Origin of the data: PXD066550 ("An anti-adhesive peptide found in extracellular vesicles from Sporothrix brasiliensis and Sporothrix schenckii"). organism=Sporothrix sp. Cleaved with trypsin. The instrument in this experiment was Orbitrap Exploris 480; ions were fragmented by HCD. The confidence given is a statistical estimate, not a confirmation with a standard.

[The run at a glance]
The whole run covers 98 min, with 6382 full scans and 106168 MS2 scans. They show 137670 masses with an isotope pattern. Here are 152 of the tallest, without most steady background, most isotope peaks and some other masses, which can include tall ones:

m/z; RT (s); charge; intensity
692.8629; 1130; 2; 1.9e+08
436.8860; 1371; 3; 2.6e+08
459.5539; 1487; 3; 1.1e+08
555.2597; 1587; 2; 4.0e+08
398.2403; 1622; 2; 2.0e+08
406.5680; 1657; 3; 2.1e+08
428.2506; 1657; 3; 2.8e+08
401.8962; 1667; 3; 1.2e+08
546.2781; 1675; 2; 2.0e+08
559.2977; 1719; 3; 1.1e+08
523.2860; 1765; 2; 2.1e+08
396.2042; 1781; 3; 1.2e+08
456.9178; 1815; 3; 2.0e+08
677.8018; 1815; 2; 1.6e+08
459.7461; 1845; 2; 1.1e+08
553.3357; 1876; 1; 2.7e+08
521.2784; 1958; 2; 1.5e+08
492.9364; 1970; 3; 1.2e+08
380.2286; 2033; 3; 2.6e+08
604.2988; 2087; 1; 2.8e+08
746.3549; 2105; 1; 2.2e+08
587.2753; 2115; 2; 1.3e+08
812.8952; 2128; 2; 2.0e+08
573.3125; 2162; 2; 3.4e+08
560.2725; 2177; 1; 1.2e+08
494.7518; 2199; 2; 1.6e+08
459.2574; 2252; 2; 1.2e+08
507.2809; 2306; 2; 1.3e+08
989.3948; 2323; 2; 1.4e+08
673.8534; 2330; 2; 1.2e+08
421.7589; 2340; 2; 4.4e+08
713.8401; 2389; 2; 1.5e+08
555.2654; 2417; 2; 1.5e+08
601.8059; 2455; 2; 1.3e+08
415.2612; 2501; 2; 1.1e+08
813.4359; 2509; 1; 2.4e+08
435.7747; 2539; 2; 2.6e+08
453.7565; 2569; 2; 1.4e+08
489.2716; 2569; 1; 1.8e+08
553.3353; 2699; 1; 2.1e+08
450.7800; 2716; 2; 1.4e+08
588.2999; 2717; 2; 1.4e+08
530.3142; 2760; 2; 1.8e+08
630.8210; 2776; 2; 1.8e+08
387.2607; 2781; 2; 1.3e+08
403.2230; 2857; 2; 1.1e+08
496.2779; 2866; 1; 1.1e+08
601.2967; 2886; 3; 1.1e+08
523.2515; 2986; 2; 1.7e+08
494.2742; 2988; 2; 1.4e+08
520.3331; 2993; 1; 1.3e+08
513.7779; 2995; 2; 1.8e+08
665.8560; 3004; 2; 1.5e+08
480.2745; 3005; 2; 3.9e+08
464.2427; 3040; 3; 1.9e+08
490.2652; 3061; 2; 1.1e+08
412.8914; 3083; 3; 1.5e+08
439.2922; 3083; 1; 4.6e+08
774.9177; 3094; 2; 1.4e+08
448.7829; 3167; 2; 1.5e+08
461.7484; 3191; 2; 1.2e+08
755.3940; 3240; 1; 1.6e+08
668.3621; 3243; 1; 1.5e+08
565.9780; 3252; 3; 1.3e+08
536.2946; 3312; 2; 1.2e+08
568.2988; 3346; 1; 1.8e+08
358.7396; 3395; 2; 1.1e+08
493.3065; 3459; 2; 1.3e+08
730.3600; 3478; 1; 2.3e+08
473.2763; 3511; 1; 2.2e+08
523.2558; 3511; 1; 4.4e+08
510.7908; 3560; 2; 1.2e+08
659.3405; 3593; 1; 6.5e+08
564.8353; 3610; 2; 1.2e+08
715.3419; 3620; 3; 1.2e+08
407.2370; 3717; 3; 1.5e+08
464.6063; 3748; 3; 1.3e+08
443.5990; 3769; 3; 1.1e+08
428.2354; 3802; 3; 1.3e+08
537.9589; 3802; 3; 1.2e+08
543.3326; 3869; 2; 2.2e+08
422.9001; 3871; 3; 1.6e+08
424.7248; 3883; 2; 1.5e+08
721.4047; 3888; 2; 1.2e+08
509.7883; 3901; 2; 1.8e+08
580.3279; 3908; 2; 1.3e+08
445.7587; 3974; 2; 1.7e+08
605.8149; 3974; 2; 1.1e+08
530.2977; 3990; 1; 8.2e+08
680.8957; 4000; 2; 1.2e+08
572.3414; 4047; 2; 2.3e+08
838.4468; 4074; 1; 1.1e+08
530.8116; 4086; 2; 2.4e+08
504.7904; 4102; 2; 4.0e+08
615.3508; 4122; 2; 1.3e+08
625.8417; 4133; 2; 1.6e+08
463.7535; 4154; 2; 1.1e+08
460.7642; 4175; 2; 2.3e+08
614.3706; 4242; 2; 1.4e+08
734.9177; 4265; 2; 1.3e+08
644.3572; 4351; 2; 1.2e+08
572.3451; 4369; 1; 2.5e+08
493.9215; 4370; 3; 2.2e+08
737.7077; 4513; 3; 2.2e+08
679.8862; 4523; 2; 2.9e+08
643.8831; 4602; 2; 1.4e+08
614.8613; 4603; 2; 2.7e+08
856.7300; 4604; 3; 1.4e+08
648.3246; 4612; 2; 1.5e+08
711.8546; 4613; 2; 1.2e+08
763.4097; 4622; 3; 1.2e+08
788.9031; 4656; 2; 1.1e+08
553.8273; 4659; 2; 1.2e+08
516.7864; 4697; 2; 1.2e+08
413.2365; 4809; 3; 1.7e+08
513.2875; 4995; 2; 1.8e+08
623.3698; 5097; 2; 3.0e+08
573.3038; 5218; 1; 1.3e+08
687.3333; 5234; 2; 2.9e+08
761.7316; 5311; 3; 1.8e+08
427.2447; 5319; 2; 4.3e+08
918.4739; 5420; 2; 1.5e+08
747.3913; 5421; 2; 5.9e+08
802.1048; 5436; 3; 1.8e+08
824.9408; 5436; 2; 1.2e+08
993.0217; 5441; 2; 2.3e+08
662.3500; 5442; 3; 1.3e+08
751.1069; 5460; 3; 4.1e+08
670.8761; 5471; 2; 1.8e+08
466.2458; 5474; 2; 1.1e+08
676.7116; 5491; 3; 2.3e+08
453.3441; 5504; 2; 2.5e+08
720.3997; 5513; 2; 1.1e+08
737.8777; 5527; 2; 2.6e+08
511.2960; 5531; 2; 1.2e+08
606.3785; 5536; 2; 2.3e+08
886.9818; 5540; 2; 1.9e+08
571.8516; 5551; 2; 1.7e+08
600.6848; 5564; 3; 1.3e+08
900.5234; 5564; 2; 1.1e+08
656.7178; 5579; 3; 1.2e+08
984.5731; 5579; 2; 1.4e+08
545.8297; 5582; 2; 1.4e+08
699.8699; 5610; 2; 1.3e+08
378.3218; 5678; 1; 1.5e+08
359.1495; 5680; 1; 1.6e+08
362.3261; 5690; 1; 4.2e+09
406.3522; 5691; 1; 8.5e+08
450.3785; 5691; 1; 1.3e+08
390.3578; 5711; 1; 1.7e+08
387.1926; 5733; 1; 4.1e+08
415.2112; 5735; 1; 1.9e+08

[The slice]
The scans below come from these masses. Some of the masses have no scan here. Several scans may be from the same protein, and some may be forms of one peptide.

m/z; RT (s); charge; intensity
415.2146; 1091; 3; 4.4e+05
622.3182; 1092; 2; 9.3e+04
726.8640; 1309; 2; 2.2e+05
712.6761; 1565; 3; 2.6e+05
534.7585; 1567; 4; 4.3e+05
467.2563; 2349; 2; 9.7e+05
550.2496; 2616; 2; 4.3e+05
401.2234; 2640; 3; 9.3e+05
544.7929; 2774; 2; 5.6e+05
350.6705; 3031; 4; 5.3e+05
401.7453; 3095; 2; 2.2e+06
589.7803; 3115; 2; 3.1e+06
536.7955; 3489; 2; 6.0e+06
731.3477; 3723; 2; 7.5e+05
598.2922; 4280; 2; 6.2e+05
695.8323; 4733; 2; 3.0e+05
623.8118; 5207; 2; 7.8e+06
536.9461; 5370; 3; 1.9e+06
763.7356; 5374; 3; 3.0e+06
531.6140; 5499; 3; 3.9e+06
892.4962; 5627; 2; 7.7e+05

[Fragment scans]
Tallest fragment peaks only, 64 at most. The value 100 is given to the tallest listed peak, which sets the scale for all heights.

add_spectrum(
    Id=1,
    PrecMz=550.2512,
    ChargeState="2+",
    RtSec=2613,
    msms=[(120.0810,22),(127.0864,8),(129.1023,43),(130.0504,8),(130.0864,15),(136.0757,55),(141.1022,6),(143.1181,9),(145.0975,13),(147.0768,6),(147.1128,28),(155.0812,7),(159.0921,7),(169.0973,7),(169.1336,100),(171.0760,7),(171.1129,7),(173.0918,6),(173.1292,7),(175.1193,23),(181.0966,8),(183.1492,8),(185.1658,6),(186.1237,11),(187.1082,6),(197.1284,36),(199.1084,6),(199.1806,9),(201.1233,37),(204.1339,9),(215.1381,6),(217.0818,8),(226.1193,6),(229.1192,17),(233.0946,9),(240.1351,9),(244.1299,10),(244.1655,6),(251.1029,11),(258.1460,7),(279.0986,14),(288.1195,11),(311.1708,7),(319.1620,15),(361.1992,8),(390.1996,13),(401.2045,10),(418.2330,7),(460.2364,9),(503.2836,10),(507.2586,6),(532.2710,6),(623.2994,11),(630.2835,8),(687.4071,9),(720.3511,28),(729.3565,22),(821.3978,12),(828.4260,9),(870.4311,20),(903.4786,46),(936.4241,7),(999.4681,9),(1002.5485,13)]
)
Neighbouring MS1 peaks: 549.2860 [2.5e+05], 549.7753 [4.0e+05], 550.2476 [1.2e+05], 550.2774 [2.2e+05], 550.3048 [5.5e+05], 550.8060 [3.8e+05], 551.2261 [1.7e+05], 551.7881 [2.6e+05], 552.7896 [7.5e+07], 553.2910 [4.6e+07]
Matches:
1. YDTPYMGPR	99%
From: protein kinase C (PKC1_1, A0ABP0DDR3, Sporothrix epigloea)
Assigned peaks:
m/z 136.0757: Imm-Y
m/z 175.1193: y1
m/z 251.1029: a2
m/z 279.0986: b2
m/z 460.2364: y4
m/z 623.2994: y5
m/z 720.3511: y6
m/z 821.3978: y7
m/z 936.4241: y8

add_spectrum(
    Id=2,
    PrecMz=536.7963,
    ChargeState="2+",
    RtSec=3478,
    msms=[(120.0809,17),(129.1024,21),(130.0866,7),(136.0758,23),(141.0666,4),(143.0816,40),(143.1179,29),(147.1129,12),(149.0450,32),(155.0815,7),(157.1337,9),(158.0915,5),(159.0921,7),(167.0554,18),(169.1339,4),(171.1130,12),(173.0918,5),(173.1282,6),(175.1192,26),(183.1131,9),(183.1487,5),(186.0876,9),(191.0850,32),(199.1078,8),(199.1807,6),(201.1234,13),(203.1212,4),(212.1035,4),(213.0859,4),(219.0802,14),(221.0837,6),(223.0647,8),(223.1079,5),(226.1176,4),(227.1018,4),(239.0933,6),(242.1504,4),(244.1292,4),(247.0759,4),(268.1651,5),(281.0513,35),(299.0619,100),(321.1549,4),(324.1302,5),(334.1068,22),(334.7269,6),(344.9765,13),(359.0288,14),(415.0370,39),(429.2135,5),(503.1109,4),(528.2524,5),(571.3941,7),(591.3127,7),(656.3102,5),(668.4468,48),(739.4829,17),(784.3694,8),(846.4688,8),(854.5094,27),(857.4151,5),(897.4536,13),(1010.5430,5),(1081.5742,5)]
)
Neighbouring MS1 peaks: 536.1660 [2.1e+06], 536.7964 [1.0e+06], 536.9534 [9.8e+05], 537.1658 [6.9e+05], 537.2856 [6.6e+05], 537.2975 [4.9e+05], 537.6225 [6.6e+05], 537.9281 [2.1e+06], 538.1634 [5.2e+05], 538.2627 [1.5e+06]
Matches:
1. SMDAPGIIIR	99%
From: Pheromone processing endoprotease (KEX2, A0ABP0ALP1, Sporothrix eucalyptigena)
Assigned peaks:
m/z 158.0915: y1-NH3
m/z 175.1192: y1
m/z 191.0850: a2
m/z 219.0802: b2
m/z 226.1176: internal APG
m/z 268.1651: internal PGI
m/z 334.1068: b3
m/z 334.7269: y6++
m/z 571.3941: y5
m/z 668.4468: y6
m/z 739.4829: y7
m/z 854.5094: y8

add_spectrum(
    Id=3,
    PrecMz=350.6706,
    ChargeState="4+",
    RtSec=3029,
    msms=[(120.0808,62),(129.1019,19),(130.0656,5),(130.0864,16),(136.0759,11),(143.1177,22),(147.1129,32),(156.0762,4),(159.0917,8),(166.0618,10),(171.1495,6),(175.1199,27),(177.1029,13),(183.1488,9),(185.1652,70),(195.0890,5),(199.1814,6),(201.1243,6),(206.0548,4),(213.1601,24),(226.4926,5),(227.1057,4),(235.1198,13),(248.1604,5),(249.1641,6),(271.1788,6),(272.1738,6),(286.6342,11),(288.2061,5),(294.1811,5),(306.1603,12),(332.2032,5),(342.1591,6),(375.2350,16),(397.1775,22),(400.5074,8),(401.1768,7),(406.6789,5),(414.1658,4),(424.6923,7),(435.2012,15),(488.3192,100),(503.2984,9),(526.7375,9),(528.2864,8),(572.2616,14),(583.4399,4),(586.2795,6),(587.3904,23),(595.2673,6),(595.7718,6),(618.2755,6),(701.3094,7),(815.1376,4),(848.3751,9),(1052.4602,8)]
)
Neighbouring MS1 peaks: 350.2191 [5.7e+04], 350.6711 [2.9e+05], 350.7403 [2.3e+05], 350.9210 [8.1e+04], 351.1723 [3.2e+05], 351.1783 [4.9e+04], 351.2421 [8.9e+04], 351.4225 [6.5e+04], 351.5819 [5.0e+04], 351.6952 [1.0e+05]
Matches:
1. IPHGFFEHEMR	99%
From: Nucleolar protein (NOP15, A0ABP0CCM7, Sporothrix eucalyptigena)
Assigned peaks:
m/z 120.0808: Imm-F
m/z 175.1199: y1
m/z 183.1488: a2
m/z 286.6342: y4++
m/z 306.1603: y2
m/z 342.1591: internal HGF
m/z 397.1775: y9+++
m/z 424.6923: y6++
m/z 435.2012: y3
m/z 526.7375: y8++
m/z 572.2616: y4
m/z 586.2795: internal PHGFF
m/z 595.2673: y9++
m/z 595.7718: y9++ M+1
m/z 701.3094: y5
m/z 848.3751: y6
m/z 1052.4602: y8

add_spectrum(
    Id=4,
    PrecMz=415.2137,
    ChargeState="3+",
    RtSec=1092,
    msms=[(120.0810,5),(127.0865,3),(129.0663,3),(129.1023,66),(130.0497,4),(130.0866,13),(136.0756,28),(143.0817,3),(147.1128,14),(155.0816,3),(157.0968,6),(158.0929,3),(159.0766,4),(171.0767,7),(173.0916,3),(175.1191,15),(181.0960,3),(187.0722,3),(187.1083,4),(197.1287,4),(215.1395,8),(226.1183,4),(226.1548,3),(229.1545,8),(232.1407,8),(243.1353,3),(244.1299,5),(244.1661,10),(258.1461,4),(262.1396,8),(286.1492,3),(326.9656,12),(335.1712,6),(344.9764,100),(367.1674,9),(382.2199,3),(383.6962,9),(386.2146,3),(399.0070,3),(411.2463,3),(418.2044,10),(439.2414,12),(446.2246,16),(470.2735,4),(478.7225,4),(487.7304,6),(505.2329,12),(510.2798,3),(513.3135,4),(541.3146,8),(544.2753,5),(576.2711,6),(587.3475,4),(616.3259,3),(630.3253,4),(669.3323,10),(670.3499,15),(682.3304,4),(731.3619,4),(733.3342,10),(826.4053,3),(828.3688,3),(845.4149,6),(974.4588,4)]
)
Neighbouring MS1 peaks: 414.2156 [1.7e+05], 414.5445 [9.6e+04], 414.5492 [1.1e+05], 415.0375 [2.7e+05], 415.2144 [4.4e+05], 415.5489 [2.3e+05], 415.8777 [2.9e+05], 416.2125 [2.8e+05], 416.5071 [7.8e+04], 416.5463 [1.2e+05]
Matches:
1. GVIETNRPDDK	99%
From: Proteasome regulatory particle subunit (RPN7, A0ABP0APB2, Sporothrix eucalyptigena)
Assigned peaks:
m/z 129.1023: a2
m/z 130.0866: y1-NH3
m/z 147.1128: y1
m/z 157.0968: b2
m/z 244.1299: y2-H2O
m/z 262.1396: y2
m/z 478.7225: y8-H2O++
m/z 487.7304: y8++
m/z 544.2753: y9++
m/z 630.3253: y5
m/z 845.4149: y7
m/z 974.4588: y8

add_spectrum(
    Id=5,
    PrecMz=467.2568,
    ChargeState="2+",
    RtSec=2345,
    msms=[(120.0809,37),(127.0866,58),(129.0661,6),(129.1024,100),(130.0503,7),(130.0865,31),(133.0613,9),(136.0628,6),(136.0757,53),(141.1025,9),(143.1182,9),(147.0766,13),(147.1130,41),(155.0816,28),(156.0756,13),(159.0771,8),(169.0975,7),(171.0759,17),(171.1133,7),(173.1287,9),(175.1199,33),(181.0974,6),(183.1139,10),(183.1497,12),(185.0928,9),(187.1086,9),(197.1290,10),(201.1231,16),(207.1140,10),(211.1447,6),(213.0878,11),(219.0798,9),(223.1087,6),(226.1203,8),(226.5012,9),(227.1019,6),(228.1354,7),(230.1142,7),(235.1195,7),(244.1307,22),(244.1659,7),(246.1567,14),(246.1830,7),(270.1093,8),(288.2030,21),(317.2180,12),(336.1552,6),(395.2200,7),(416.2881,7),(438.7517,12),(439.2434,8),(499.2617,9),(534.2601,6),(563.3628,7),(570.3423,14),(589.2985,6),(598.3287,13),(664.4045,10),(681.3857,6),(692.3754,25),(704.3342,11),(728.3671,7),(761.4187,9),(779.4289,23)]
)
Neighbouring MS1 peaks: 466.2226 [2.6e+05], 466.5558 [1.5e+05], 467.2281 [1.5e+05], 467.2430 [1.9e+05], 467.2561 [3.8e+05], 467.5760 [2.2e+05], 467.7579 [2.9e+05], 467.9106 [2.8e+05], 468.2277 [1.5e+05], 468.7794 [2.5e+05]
Matches:
1. GPDTFVAVK	99%
From: protein kinase C (PKC1_1, A0ABP0DDR3, Sporothrix epigloea)
Assigned peaks:
m/z 120.0809: Imm-F
m/z 127.0866: a2
m/z 129.1024: y1-H2O
m/z 130.0865: y1-NH3
m/z 147.1130: y1
m/z 155.0816: b2
m/z 246.1830: y2
m/z 270.1093: b3
m/z 317.2180: y3
m/z 416.2881: y4
m/z 438.7517: y8++
m/z 563.3628: y5
m/z 664.4045: y6
m/z 761.4187: y7-H2O
m/z 779.4289: y7

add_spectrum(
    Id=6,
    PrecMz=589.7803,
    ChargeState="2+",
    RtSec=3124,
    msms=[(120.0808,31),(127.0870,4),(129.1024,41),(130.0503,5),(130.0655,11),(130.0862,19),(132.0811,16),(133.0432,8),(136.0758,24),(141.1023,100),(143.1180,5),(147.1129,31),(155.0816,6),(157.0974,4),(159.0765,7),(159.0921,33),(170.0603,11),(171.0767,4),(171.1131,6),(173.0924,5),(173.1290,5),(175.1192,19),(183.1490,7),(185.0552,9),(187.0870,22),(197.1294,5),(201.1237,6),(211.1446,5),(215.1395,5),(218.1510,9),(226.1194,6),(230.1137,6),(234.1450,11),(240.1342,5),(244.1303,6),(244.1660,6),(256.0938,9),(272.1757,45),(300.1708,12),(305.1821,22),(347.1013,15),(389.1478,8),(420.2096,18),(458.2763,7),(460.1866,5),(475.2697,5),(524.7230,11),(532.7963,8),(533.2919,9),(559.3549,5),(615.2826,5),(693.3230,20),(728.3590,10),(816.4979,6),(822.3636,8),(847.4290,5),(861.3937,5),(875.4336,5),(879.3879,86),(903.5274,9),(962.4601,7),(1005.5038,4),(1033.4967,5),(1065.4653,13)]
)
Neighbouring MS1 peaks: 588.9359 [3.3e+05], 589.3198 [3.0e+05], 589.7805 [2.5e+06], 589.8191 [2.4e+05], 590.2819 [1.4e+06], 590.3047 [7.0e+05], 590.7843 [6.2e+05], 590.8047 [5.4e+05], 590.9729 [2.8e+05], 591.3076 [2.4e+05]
Matches:
1. LWGEC[+57.0215]IDASK	99%
From: Pheromone processing endoprotease (KEX2, A0ABP0ALP1, Sporothrix eucalyptigena)
Assigned peaks:
m/z 129.1024: y1-H2O
m/z 130.0862: y1-NH3
m/z 133.0432: Imm-C(cam)
m/z 147.1129: y1
m/z 159.0921: Imm-W
m/z 234.1450: y2
m/z 272.1757: a2
m/z 300.1708: b2
m/z 305.1821: y3
m/z 347.1013: internal GEC[+57.0215]
m/z 389.1478: internal C[+57.0215]ID
m/z 420.2096: y4
m/z 460.1866: internal GEC[+57.0215]I
m/z 524.7230: y9-NH3++
m/z 533.2919: y5
m/z 693.3230: y6
m/z 822.3636: y7
m/z 879.3879: y8
m/z 1065.4653: y9

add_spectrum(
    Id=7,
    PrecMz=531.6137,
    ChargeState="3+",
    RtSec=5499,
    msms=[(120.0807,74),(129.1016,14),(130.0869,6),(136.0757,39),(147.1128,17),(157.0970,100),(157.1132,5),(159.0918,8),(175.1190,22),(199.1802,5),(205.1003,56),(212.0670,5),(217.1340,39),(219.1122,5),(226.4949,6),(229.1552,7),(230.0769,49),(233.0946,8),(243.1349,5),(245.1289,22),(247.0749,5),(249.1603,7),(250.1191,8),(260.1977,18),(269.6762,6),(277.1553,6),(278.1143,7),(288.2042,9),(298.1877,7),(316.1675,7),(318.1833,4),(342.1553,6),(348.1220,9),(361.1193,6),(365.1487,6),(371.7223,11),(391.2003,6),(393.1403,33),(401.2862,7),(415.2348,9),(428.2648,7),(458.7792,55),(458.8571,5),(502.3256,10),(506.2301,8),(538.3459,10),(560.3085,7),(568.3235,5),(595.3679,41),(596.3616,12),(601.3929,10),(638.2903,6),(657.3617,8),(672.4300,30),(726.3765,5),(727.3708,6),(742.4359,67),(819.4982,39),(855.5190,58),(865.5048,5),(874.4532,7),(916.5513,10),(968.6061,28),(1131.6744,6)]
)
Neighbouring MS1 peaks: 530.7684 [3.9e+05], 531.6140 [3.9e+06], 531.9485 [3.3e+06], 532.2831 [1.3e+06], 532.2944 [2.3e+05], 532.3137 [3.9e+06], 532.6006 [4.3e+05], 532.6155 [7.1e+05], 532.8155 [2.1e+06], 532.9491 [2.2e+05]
Matches:
1. TMDNYLLFGHLLR	99%
From: Nucleolar protein (NOP15, A0ABP0CCM7, Sporothrix eucalyptigena)
Assigned peaks:
m/z 120.0807: Imm-F
m/z 136.0757: Imm-Y
m/z 175.1190: y1
m/z 205.1003: a2
m/z 230.0769: internal DN
m/z 233.0946: b2
m/z 247.0749: internal MD
m/z 249.1603: internal YL-CO
m/z 250.1191: internal NY-CO
m/z 269.6762: y4++
m/z 277.1553: internal YL
m/z 278.1143: internal NY
m/z 288.2042: y2
m/z 298.1877: y5++
m/z 318.1833: internal LFG
m/z 342.1553: internal FGH
m/z 348.1220: b3
m/z 361.1193: internal MDN
m/z 371.7223: y6++
m/z 391.2003: internal NYL
m/z 393.1403: internal DNY
m/z 401.2862: y3
m/z 428.2648: y7++
m/z 538.3459: y4
m/z 595.3679: y5
m/z 742.4359: y6
m/z 855.5190: y7
m/z 968.6061: y8
m/z 1131.6744: y9

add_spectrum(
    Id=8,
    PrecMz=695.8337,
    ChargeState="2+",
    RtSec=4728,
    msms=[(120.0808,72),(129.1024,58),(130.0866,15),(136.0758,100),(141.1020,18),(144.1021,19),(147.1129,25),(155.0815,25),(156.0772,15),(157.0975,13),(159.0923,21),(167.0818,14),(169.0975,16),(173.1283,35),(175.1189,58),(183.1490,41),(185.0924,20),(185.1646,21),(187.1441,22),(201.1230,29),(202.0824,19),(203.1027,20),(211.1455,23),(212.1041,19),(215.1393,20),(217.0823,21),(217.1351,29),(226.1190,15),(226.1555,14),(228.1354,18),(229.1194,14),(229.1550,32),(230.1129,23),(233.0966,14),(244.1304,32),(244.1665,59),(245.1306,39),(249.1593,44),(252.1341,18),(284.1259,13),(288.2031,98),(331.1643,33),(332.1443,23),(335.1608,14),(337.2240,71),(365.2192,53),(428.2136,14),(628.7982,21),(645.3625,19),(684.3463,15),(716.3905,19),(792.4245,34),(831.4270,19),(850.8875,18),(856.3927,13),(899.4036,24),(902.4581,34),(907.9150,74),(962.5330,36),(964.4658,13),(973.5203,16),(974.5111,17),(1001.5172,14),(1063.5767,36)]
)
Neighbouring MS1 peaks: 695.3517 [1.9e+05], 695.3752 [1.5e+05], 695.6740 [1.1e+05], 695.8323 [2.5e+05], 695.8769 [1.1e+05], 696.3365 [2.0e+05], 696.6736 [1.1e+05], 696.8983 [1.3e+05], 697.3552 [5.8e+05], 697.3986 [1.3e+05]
Matches:
1. EMEVADALDEIR	90%
From: Splicing factor YJU2 (cwf16, A0ABP0C765, Sporothrix eucalyptigena)
Assigned peaks:
m/z 175.1189: y1
m/z 233.0966: a2
m/z 288.2031: y2
m/z 645.3625: y5
m/z 716.3905: y6
m/z 831.4270: y7
m/z 902.4581: y8
m/z 1001.5172: y9

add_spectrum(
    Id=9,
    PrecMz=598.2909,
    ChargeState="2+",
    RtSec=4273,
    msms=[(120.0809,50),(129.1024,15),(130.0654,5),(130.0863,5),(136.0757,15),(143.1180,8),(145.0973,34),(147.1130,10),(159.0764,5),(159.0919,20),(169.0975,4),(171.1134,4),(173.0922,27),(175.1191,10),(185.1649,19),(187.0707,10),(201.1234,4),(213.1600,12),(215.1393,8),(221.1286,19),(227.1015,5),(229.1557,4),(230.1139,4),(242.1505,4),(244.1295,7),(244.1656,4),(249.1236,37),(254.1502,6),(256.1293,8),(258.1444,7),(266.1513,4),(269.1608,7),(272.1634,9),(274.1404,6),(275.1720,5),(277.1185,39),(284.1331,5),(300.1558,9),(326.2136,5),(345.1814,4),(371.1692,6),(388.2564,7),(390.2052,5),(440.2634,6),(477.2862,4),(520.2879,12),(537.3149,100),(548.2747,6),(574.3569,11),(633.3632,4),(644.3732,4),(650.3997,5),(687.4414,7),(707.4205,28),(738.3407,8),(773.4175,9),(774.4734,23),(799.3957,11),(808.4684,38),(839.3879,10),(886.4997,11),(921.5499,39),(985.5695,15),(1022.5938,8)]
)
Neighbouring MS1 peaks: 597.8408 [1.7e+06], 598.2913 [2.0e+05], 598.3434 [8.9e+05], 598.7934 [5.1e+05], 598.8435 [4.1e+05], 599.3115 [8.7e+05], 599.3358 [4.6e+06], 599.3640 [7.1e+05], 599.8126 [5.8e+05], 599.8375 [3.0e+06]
Matches:
1. GLWTSEFEAR	90%
From: hydroxymethylbilane synthase (HEM3, A0ABP0DH96, Sporothrix epigloea)
Assigned peaks:
m/z 120.0809: Imm-F
m/z 143.1180: a2
m/z 159.0919: Imm-W
m/z 171.1134: b2
m/z 175.1191: y1
m/z 738.3407: y6
m/z 839.3879: y7
Another precursor seems to contribute: TATFSISVLQK (2+, m/z 597.84): y1 147.1130, b2 173.0922, b3 274.1404, y2 275.1720, y3 388.2564, y5 574.3569, y6 687.4414, y7 774.4734, y9 1022.5938

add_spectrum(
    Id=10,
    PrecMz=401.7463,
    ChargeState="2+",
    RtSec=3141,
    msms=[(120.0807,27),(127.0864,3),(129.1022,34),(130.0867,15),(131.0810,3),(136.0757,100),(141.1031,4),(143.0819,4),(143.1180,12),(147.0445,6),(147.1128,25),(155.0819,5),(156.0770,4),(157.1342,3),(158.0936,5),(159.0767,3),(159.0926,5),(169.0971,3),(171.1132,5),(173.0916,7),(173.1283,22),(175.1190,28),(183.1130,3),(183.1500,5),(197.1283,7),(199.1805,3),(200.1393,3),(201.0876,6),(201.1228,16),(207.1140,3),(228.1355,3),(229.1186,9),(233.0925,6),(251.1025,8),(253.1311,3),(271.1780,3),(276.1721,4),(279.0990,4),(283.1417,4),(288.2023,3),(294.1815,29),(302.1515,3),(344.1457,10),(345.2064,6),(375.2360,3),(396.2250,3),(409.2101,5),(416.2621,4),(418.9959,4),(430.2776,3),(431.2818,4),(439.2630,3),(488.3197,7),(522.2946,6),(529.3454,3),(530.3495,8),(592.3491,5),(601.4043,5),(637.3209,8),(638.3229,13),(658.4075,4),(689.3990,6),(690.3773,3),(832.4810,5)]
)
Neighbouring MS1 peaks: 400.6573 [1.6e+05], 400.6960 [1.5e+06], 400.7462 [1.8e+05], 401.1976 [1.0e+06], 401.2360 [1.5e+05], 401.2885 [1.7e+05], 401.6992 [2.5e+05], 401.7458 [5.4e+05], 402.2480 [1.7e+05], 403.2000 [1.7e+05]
Matches:
1. IPANLFK	98%
From: Nucleolar protein (NOP15, A0ABP0CCM7, Sporothrix eucalyptigena)
Assigned peaks:
m/z 120.0807: Imm-F
m/z 129.1022: y1-H2O
m/z 130.0867: y1-NH3
m/z 147.1128: y1
m/z 183.1500: a2
m/z 276.1721: y2-H2O
m/z 283.1417: internal PAN
m/z 294.1815: y2
m/z 345.2064: y6++
m/z 396.2250: b4
m/z 592.3491: y5
m/z 689.3990: y6

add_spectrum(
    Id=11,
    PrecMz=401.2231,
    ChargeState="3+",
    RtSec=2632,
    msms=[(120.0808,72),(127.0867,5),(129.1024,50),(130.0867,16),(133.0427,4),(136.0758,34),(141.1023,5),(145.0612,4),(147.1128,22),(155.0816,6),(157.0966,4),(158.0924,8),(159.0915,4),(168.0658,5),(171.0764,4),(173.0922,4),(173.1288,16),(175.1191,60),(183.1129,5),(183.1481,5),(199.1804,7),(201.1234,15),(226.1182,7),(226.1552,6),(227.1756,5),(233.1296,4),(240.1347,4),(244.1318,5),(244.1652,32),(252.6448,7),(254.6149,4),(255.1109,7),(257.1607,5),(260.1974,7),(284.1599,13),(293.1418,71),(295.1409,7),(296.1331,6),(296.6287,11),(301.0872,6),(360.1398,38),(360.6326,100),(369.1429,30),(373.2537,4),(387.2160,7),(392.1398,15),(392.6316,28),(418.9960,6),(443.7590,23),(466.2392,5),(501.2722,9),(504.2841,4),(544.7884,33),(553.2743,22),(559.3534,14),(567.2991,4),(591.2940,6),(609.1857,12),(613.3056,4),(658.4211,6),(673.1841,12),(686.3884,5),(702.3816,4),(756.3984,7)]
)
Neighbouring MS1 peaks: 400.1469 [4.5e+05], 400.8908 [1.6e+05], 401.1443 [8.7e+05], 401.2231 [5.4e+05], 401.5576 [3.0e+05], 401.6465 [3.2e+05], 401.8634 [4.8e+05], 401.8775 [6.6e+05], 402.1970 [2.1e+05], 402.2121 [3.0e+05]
Matches:
1. ISDIAEEIRR	99%
From: protein kinase C (PKC1_1, A0ABP0DDR3, Sporothrix epigloea)
Assigned peaks:
m/z 158.0924: y1-NH3
m/z 173.1288: a2
m/z 175.1191: y1
m/z 183.1129: b2-H2O
m/z 201.1234: b2
m/z 387.2160: y6++
m/z 443.7590: y7++
m/z 501.2722: y8++
m/z 544.7884: y9++
m/z 756.3984: y6-NH3

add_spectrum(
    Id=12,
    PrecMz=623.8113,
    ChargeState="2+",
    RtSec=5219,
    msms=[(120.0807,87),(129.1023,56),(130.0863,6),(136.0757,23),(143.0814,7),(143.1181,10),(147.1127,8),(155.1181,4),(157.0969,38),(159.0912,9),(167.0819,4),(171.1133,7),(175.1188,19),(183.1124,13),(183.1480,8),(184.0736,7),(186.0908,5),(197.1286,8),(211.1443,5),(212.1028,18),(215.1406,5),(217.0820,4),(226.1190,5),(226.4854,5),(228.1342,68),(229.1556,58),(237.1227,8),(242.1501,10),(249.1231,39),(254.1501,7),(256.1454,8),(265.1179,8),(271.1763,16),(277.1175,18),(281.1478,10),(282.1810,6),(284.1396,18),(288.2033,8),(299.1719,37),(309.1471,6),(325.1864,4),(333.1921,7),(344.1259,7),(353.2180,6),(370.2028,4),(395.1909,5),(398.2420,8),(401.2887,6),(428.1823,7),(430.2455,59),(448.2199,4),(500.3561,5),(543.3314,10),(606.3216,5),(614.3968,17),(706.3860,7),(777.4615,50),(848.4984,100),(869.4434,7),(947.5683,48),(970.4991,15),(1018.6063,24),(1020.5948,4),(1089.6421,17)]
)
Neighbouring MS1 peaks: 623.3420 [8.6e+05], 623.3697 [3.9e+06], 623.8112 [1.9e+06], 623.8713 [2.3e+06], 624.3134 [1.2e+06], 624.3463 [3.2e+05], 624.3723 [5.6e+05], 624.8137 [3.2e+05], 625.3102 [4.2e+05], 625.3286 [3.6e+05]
Matches:
1. FETYYLPWK	99%
From: NADH dehydrogenase [ubiquinone] 1 beta subcomplex subunit 7 (SEUCBS140593_005535, A0ABP0BX31, Sporothrix eucalyptigena)
Assigned peaks:
m/z 120.0807: Imm-F
m/z 129.1023: y1-H2O
m/z 130.0863: y1-NH3
m/z 136.0757: Imm-Y
m/z 147.1127: y1
m/z 159.0912: Imm-W
m/z 249.1231: a2
m/z 277.1175: b2
m/z 333.1921: y2
m/z 428.1823: internal TYY
m/z 430.2455: y3
m/z 543.3314: y4
m/z 706.3860: y5
m/z 869.4434: y6
m/z 970.4991: y7
Another precursor seems to contribute: GVAAVAYNVLLR (2+, m/z 623.37): b2 157.0969, y1 175.1188, b3 228.1342, y2 288.2033, b4 299.1719, b5 398.2420, y3 401.2887, y4 500.3561, y5 614.3968, y6 777.4615, y7 848.4984, y8 947.5683, y9 1018.6063, y10 1089.6421

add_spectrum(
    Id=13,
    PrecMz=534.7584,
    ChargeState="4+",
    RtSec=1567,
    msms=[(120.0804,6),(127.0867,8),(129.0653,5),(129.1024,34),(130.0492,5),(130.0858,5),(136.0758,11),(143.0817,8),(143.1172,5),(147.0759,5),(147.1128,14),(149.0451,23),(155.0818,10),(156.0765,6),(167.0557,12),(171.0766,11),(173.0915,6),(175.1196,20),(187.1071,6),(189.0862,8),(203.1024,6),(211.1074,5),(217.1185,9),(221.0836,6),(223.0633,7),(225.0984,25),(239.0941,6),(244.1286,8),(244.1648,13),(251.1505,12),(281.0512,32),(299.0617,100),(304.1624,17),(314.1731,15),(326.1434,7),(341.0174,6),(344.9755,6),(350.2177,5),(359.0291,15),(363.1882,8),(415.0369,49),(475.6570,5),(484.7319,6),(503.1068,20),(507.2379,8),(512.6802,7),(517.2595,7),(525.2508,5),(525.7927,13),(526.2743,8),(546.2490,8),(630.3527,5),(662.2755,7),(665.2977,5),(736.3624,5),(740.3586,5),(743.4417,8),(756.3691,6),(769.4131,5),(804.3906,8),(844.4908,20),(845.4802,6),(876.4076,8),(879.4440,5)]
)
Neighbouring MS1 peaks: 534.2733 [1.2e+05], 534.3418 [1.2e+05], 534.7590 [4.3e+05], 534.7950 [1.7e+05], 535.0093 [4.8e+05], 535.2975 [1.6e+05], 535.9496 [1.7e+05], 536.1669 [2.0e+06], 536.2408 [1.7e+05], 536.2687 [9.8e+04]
Matches:
1. IHVQGSNANTTHTINEDER	90%
From: Fimbrin (fim1, A0ABP0DG50, Sporothrix epigloea)
Assigned peaks:
m/z 175.1196: y1
m/z 251.1505: b2
m/z 304.1624: y2
m/z 350.2177: b3
m/z 507.2379: y8++
m/z 662.2755: y5
m/z 876.4076: y7

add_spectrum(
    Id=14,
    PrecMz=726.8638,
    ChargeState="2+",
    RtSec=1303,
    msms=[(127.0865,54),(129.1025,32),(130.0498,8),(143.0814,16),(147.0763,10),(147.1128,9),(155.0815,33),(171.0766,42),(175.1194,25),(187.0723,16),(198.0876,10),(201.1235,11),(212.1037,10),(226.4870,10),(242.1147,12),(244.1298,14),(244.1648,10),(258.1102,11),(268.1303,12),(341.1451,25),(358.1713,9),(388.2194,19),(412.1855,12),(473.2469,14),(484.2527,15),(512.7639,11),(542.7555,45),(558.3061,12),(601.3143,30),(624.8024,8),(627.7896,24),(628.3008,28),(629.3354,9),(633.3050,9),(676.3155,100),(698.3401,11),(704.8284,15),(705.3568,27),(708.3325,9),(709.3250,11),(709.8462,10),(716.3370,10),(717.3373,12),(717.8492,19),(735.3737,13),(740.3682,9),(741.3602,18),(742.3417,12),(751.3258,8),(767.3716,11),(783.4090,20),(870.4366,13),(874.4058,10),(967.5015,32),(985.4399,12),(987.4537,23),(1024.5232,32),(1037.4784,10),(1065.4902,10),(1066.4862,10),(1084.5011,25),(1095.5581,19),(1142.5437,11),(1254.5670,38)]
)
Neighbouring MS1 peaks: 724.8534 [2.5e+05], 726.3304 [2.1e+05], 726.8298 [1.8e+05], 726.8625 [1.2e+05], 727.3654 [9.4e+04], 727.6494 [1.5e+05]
Matches: no reliable match

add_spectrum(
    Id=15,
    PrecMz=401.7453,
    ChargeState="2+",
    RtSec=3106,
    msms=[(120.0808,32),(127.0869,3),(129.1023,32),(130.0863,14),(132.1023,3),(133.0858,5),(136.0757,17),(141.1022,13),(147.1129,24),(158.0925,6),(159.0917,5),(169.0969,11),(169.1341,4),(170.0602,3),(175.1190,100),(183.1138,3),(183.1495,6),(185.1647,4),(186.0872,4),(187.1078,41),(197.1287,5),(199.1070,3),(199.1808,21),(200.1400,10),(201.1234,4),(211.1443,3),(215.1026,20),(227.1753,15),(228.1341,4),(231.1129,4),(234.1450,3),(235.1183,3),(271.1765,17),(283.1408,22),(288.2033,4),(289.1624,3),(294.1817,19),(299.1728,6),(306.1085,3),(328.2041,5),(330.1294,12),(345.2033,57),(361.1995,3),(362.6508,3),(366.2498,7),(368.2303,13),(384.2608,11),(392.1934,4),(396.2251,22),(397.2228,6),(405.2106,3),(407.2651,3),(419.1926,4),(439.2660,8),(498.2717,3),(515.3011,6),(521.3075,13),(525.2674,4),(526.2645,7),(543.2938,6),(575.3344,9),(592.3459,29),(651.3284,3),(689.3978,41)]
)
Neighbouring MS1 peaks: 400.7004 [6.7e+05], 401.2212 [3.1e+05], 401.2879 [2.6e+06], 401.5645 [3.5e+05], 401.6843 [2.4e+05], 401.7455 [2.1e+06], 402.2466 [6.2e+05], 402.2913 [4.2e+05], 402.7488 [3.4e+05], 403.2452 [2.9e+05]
The same precursor as scan 10. Shared peaks include scan 10's b4, y1, y2, y5, y6 and y6++.
Matches:
1. IPANLFK	99%
From: Nucleolar protein (NOP15, A0ABP0CCM7, Sporothrix eucalyptigena)
Assigned peaks:
m/z 120.0808: Imm-F
m/z 129.1023: y1-H2O
m/z 130.0863: y1-NH3
m/z 147.1129: y1
m/z 183.1495: a2
m/z 211.1443: b2
m/z 283.1408: internal PAN
m/z 294.1817: y2
m/z 299.1728: internal ANL
m/z 345.2033: y6++
m/z 368.2303: a4
m/z 396.2251: b4
m/z 407.2651: y3
m/z 521.3075: y4
m/z 543.2938: internal PANLF
m/z 592.3459: y5
m/z 689.3978: y6

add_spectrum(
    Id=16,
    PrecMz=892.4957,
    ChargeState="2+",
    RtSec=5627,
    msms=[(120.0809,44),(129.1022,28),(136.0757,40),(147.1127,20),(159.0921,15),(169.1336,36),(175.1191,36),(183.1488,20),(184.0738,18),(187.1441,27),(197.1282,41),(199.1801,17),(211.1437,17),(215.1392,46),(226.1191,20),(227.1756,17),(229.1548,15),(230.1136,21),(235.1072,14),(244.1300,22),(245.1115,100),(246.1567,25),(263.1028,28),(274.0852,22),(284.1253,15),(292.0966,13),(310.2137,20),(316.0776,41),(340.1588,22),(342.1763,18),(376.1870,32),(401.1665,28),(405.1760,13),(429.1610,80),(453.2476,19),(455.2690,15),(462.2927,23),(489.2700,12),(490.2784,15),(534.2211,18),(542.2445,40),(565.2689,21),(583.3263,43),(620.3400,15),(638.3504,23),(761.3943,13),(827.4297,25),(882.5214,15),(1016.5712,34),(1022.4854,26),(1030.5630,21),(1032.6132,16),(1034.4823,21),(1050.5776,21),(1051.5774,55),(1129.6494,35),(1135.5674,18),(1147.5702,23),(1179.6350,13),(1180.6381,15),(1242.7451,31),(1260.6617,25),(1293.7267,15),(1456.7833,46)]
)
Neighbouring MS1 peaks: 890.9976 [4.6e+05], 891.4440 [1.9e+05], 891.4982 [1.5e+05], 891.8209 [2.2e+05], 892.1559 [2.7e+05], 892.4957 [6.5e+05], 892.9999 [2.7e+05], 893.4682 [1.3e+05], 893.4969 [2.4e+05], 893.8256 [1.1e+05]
Matches:
1. TLIPVLLNDTIWETR	35%
2. TLIPVILNDTIWETR	35%
The I/L forms fit the peaks equally well.
From: Importin-alpha export receptor (CSE1, A0ABP0CZQ3, Sporothrix eucalyptigena), if the peptide is right
Assigned peaks, taking the likeliest candidate:
m/z 159.0921: Imm-W
m/z 175.1191: y1
m/z 187.1441: a2
m/z 197.1282: b2-H2O
m/z 215.1392: b2
m/z 310.2137: b3-H2O
m/z 1034.4823: y8
m/z 1147.5702: y9
m/z 1260.6617: y10
m/z 1456.7833: y12

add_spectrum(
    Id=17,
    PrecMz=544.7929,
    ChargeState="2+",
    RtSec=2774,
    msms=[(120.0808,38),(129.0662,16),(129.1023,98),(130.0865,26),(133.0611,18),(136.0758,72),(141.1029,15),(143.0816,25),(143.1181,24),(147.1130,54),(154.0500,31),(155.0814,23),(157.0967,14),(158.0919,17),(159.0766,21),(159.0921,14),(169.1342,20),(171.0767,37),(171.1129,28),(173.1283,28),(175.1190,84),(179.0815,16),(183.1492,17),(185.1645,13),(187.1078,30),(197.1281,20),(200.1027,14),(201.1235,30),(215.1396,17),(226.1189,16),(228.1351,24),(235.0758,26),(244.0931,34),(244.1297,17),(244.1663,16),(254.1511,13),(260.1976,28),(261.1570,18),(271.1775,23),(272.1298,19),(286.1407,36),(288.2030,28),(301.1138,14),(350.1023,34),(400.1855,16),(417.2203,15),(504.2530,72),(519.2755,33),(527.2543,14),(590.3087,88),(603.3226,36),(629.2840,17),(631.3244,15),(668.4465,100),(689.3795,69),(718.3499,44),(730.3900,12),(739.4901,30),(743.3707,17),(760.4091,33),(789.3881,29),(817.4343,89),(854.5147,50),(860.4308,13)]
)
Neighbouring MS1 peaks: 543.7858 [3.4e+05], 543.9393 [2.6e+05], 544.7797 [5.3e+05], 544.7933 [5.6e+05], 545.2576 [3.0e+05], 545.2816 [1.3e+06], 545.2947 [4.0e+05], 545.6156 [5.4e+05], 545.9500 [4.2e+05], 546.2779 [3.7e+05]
Against scan 2, the neutral mass is about 15.99 Da heavier. The peaks in common include scan 2's y1, y6, y7 and y8. Shifted by that mass: scan 2's b2 to 235.0758, b3 to 350.1023.
Matches:
1. SM[+15.9949]DAPGIIIR	99%
From: Pheromone processing endoprotease (KEX2, A0ABP0ALP1, Sporothrix eucalyptigena)
Assigned peaks:
m/z 158.0919: y1-NH3
m/z 171.0767: b2-CH4SO
m/z 175.1190: y1
m/z 235.0758: b2
m/z 271.1775: y2-NH3
m/z 288.2030: y2
m/z 350.1023: b3
m/z 668.4465: y6
m/z 739.4901: y7
m/z 854.5147: y8

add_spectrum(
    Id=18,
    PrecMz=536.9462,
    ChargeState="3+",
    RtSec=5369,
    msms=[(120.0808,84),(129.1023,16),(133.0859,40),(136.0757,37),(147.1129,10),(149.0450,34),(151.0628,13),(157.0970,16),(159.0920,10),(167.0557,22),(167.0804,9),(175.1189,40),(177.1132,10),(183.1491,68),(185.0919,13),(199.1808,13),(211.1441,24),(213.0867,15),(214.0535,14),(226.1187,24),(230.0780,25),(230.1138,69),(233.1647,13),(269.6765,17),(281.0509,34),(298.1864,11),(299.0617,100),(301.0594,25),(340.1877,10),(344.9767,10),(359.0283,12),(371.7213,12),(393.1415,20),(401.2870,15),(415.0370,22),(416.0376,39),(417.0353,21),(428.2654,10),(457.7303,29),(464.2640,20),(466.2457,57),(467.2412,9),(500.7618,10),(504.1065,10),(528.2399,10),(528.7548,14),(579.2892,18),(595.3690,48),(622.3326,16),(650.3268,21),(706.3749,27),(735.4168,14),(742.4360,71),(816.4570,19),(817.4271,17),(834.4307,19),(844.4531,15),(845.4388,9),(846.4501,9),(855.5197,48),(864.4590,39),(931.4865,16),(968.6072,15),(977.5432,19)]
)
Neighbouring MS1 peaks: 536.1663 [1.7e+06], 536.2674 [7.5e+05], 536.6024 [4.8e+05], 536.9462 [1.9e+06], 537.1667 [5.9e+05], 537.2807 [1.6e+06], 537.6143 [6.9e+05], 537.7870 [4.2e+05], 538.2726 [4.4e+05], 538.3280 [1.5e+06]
Relative to scan 7, this peptide measures about 16.00 Da heavier. The peaks in common include that scan's y4++, y5, y5++, y6, y6++, y7, y7++ and y8.
Matches:
1. TM[+15.9949]DNYLLFGHLLR	99%
From: Nucleolar protein (NOP15, A0ABP0CCM7, Sporothrix eucalyptigena)
Assigned peaks:
m/z 120.0808: Imm-F
m/z 136.0757: Imm-Y
m/z 175.1189: y1
m/z 185.0919: b2-CH4SO
m/z 269.6765: y4++
m/z 298.1864: y5++
m/z 371.7213: y6++
m/z 393.1415: internal DNY
m/z 401.2870: y3
m/z 428.2654: y7++
m/z 595.3690: y5
m/z 742.4360: y6
m/z 855.5197: y7
m/z 968.6072: y8

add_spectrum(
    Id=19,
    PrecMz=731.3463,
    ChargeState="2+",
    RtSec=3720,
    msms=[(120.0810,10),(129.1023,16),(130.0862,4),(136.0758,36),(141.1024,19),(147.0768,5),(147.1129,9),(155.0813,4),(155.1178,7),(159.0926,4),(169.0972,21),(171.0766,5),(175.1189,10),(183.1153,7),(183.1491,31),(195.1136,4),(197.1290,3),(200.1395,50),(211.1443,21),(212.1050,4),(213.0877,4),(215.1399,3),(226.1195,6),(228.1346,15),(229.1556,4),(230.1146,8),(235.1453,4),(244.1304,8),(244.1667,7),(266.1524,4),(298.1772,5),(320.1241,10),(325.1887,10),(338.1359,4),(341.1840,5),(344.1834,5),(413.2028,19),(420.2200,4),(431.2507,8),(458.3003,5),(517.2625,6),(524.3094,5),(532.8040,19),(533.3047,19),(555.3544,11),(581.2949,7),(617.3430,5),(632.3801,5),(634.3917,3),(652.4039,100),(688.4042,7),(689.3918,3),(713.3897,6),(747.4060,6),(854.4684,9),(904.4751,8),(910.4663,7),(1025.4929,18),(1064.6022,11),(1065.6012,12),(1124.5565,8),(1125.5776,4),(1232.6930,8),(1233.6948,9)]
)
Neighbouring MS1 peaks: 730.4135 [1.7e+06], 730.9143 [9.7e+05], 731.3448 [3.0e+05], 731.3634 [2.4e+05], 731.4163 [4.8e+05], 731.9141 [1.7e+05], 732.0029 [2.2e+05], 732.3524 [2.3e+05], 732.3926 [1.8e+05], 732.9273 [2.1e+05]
Matches:
1. SSYVDYDLVTSGR	90%
From: Fimbrin (fim1, A0ABP0DG50, Sporothrix epigloea)
Assigned peaks:
m/z 136.0758: Imm-Y
m/z 147.0768: a2
m/z 175.1189: y1
m/z 320.1241: b3-H2O
m/z 338.1359: b3
m/z 420.2200: y4
m/z 632.3801: y6
m/z 747.4060: y7
m/z 910.4663: y8
m/z 1025.4929: y9
m/z 1124.5565: y10

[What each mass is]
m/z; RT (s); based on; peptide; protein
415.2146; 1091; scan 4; GVIETNRPDDK; RPN7
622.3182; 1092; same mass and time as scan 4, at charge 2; GVIETNRPDDK; RPN7
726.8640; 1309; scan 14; not assigned; -
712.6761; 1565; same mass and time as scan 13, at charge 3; IHVQGSNANTTHTINEDER; fim1
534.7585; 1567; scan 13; IHVQGSNANTTHTINEDER; fim1
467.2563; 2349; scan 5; GPDTFVAVK; protein kinase C (A0ABP0DDR3)
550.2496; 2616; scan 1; YDTPYMGPR; protein kinase C (A0ABP0DDR3)
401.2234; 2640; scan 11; ISDIAEEIRR; protein kinase C (A0ABP0DDR3)
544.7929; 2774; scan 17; SM[+15.9949]DAPGIIIR; KEX2
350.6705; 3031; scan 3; IPHGFFEHEMR; NOP15
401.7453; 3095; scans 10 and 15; IPANLFK; NOP15
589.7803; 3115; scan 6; LWGEC[+57.0215]IDASK; KEX2
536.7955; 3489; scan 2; SMDAPGIIIR; KEX2
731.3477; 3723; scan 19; SSYVDYDLVTSGR; fim1
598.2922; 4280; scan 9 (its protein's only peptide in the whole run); GLWTSEFEAR; HEM3 (rests on one peptide)
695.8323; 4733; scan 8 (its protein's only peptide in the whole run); EMEVADALDEIR; cwf16 (rests on one peptide)
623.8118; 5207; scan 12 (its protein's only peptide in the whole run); FETYYLPWK; NADH dehydrogenase [ubiquinone] 1 beta subcomplex subunit 7 (A0ABP0BX31) (rests on one peptide)
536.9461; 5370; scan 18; TM[+15.9949]DNYLLFGHLLR; NOP15
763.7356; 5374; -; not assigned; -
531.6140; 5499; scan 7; TMDNYLLFGHLLR; NOP15
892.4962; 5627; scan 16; TLIPVLLNDTIWETR (only a guess); CSE1, if the peptide is right

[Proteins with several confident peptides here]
- Scans 1, 5 and 11: 3 peptides of protein kinase C (PKC1_1, A0ABP0DDR3, Sporothrix epigloea). These scans cover residues 164-172, 286-294 and 348-357 of its 1193 residues.
- Scans 2, 6 and 17: 2 peptides of Pheromone processing endoprotease (KEX2, A0ABP0ALP1, Sporothrix eucalyptigena). These scans cover residues 307-316 and 617-626 of its 933 residues.
- Scans 3, 7, 10, 15 and 18: 3 peptides of Nucleolar protein (NOP15, A0ABP0CCM7, Sporothrix eucalyptigena). These scans cover residues 189-199, 242-254 and 263-269 of its 388 residues.
- Scans 13 and 19: 2 peptides of Fimbrin (fim1, A0ABP0DG50, Sporothrix epigloea). These scans cover residues 130-148 and 590-602 of its 655 residues.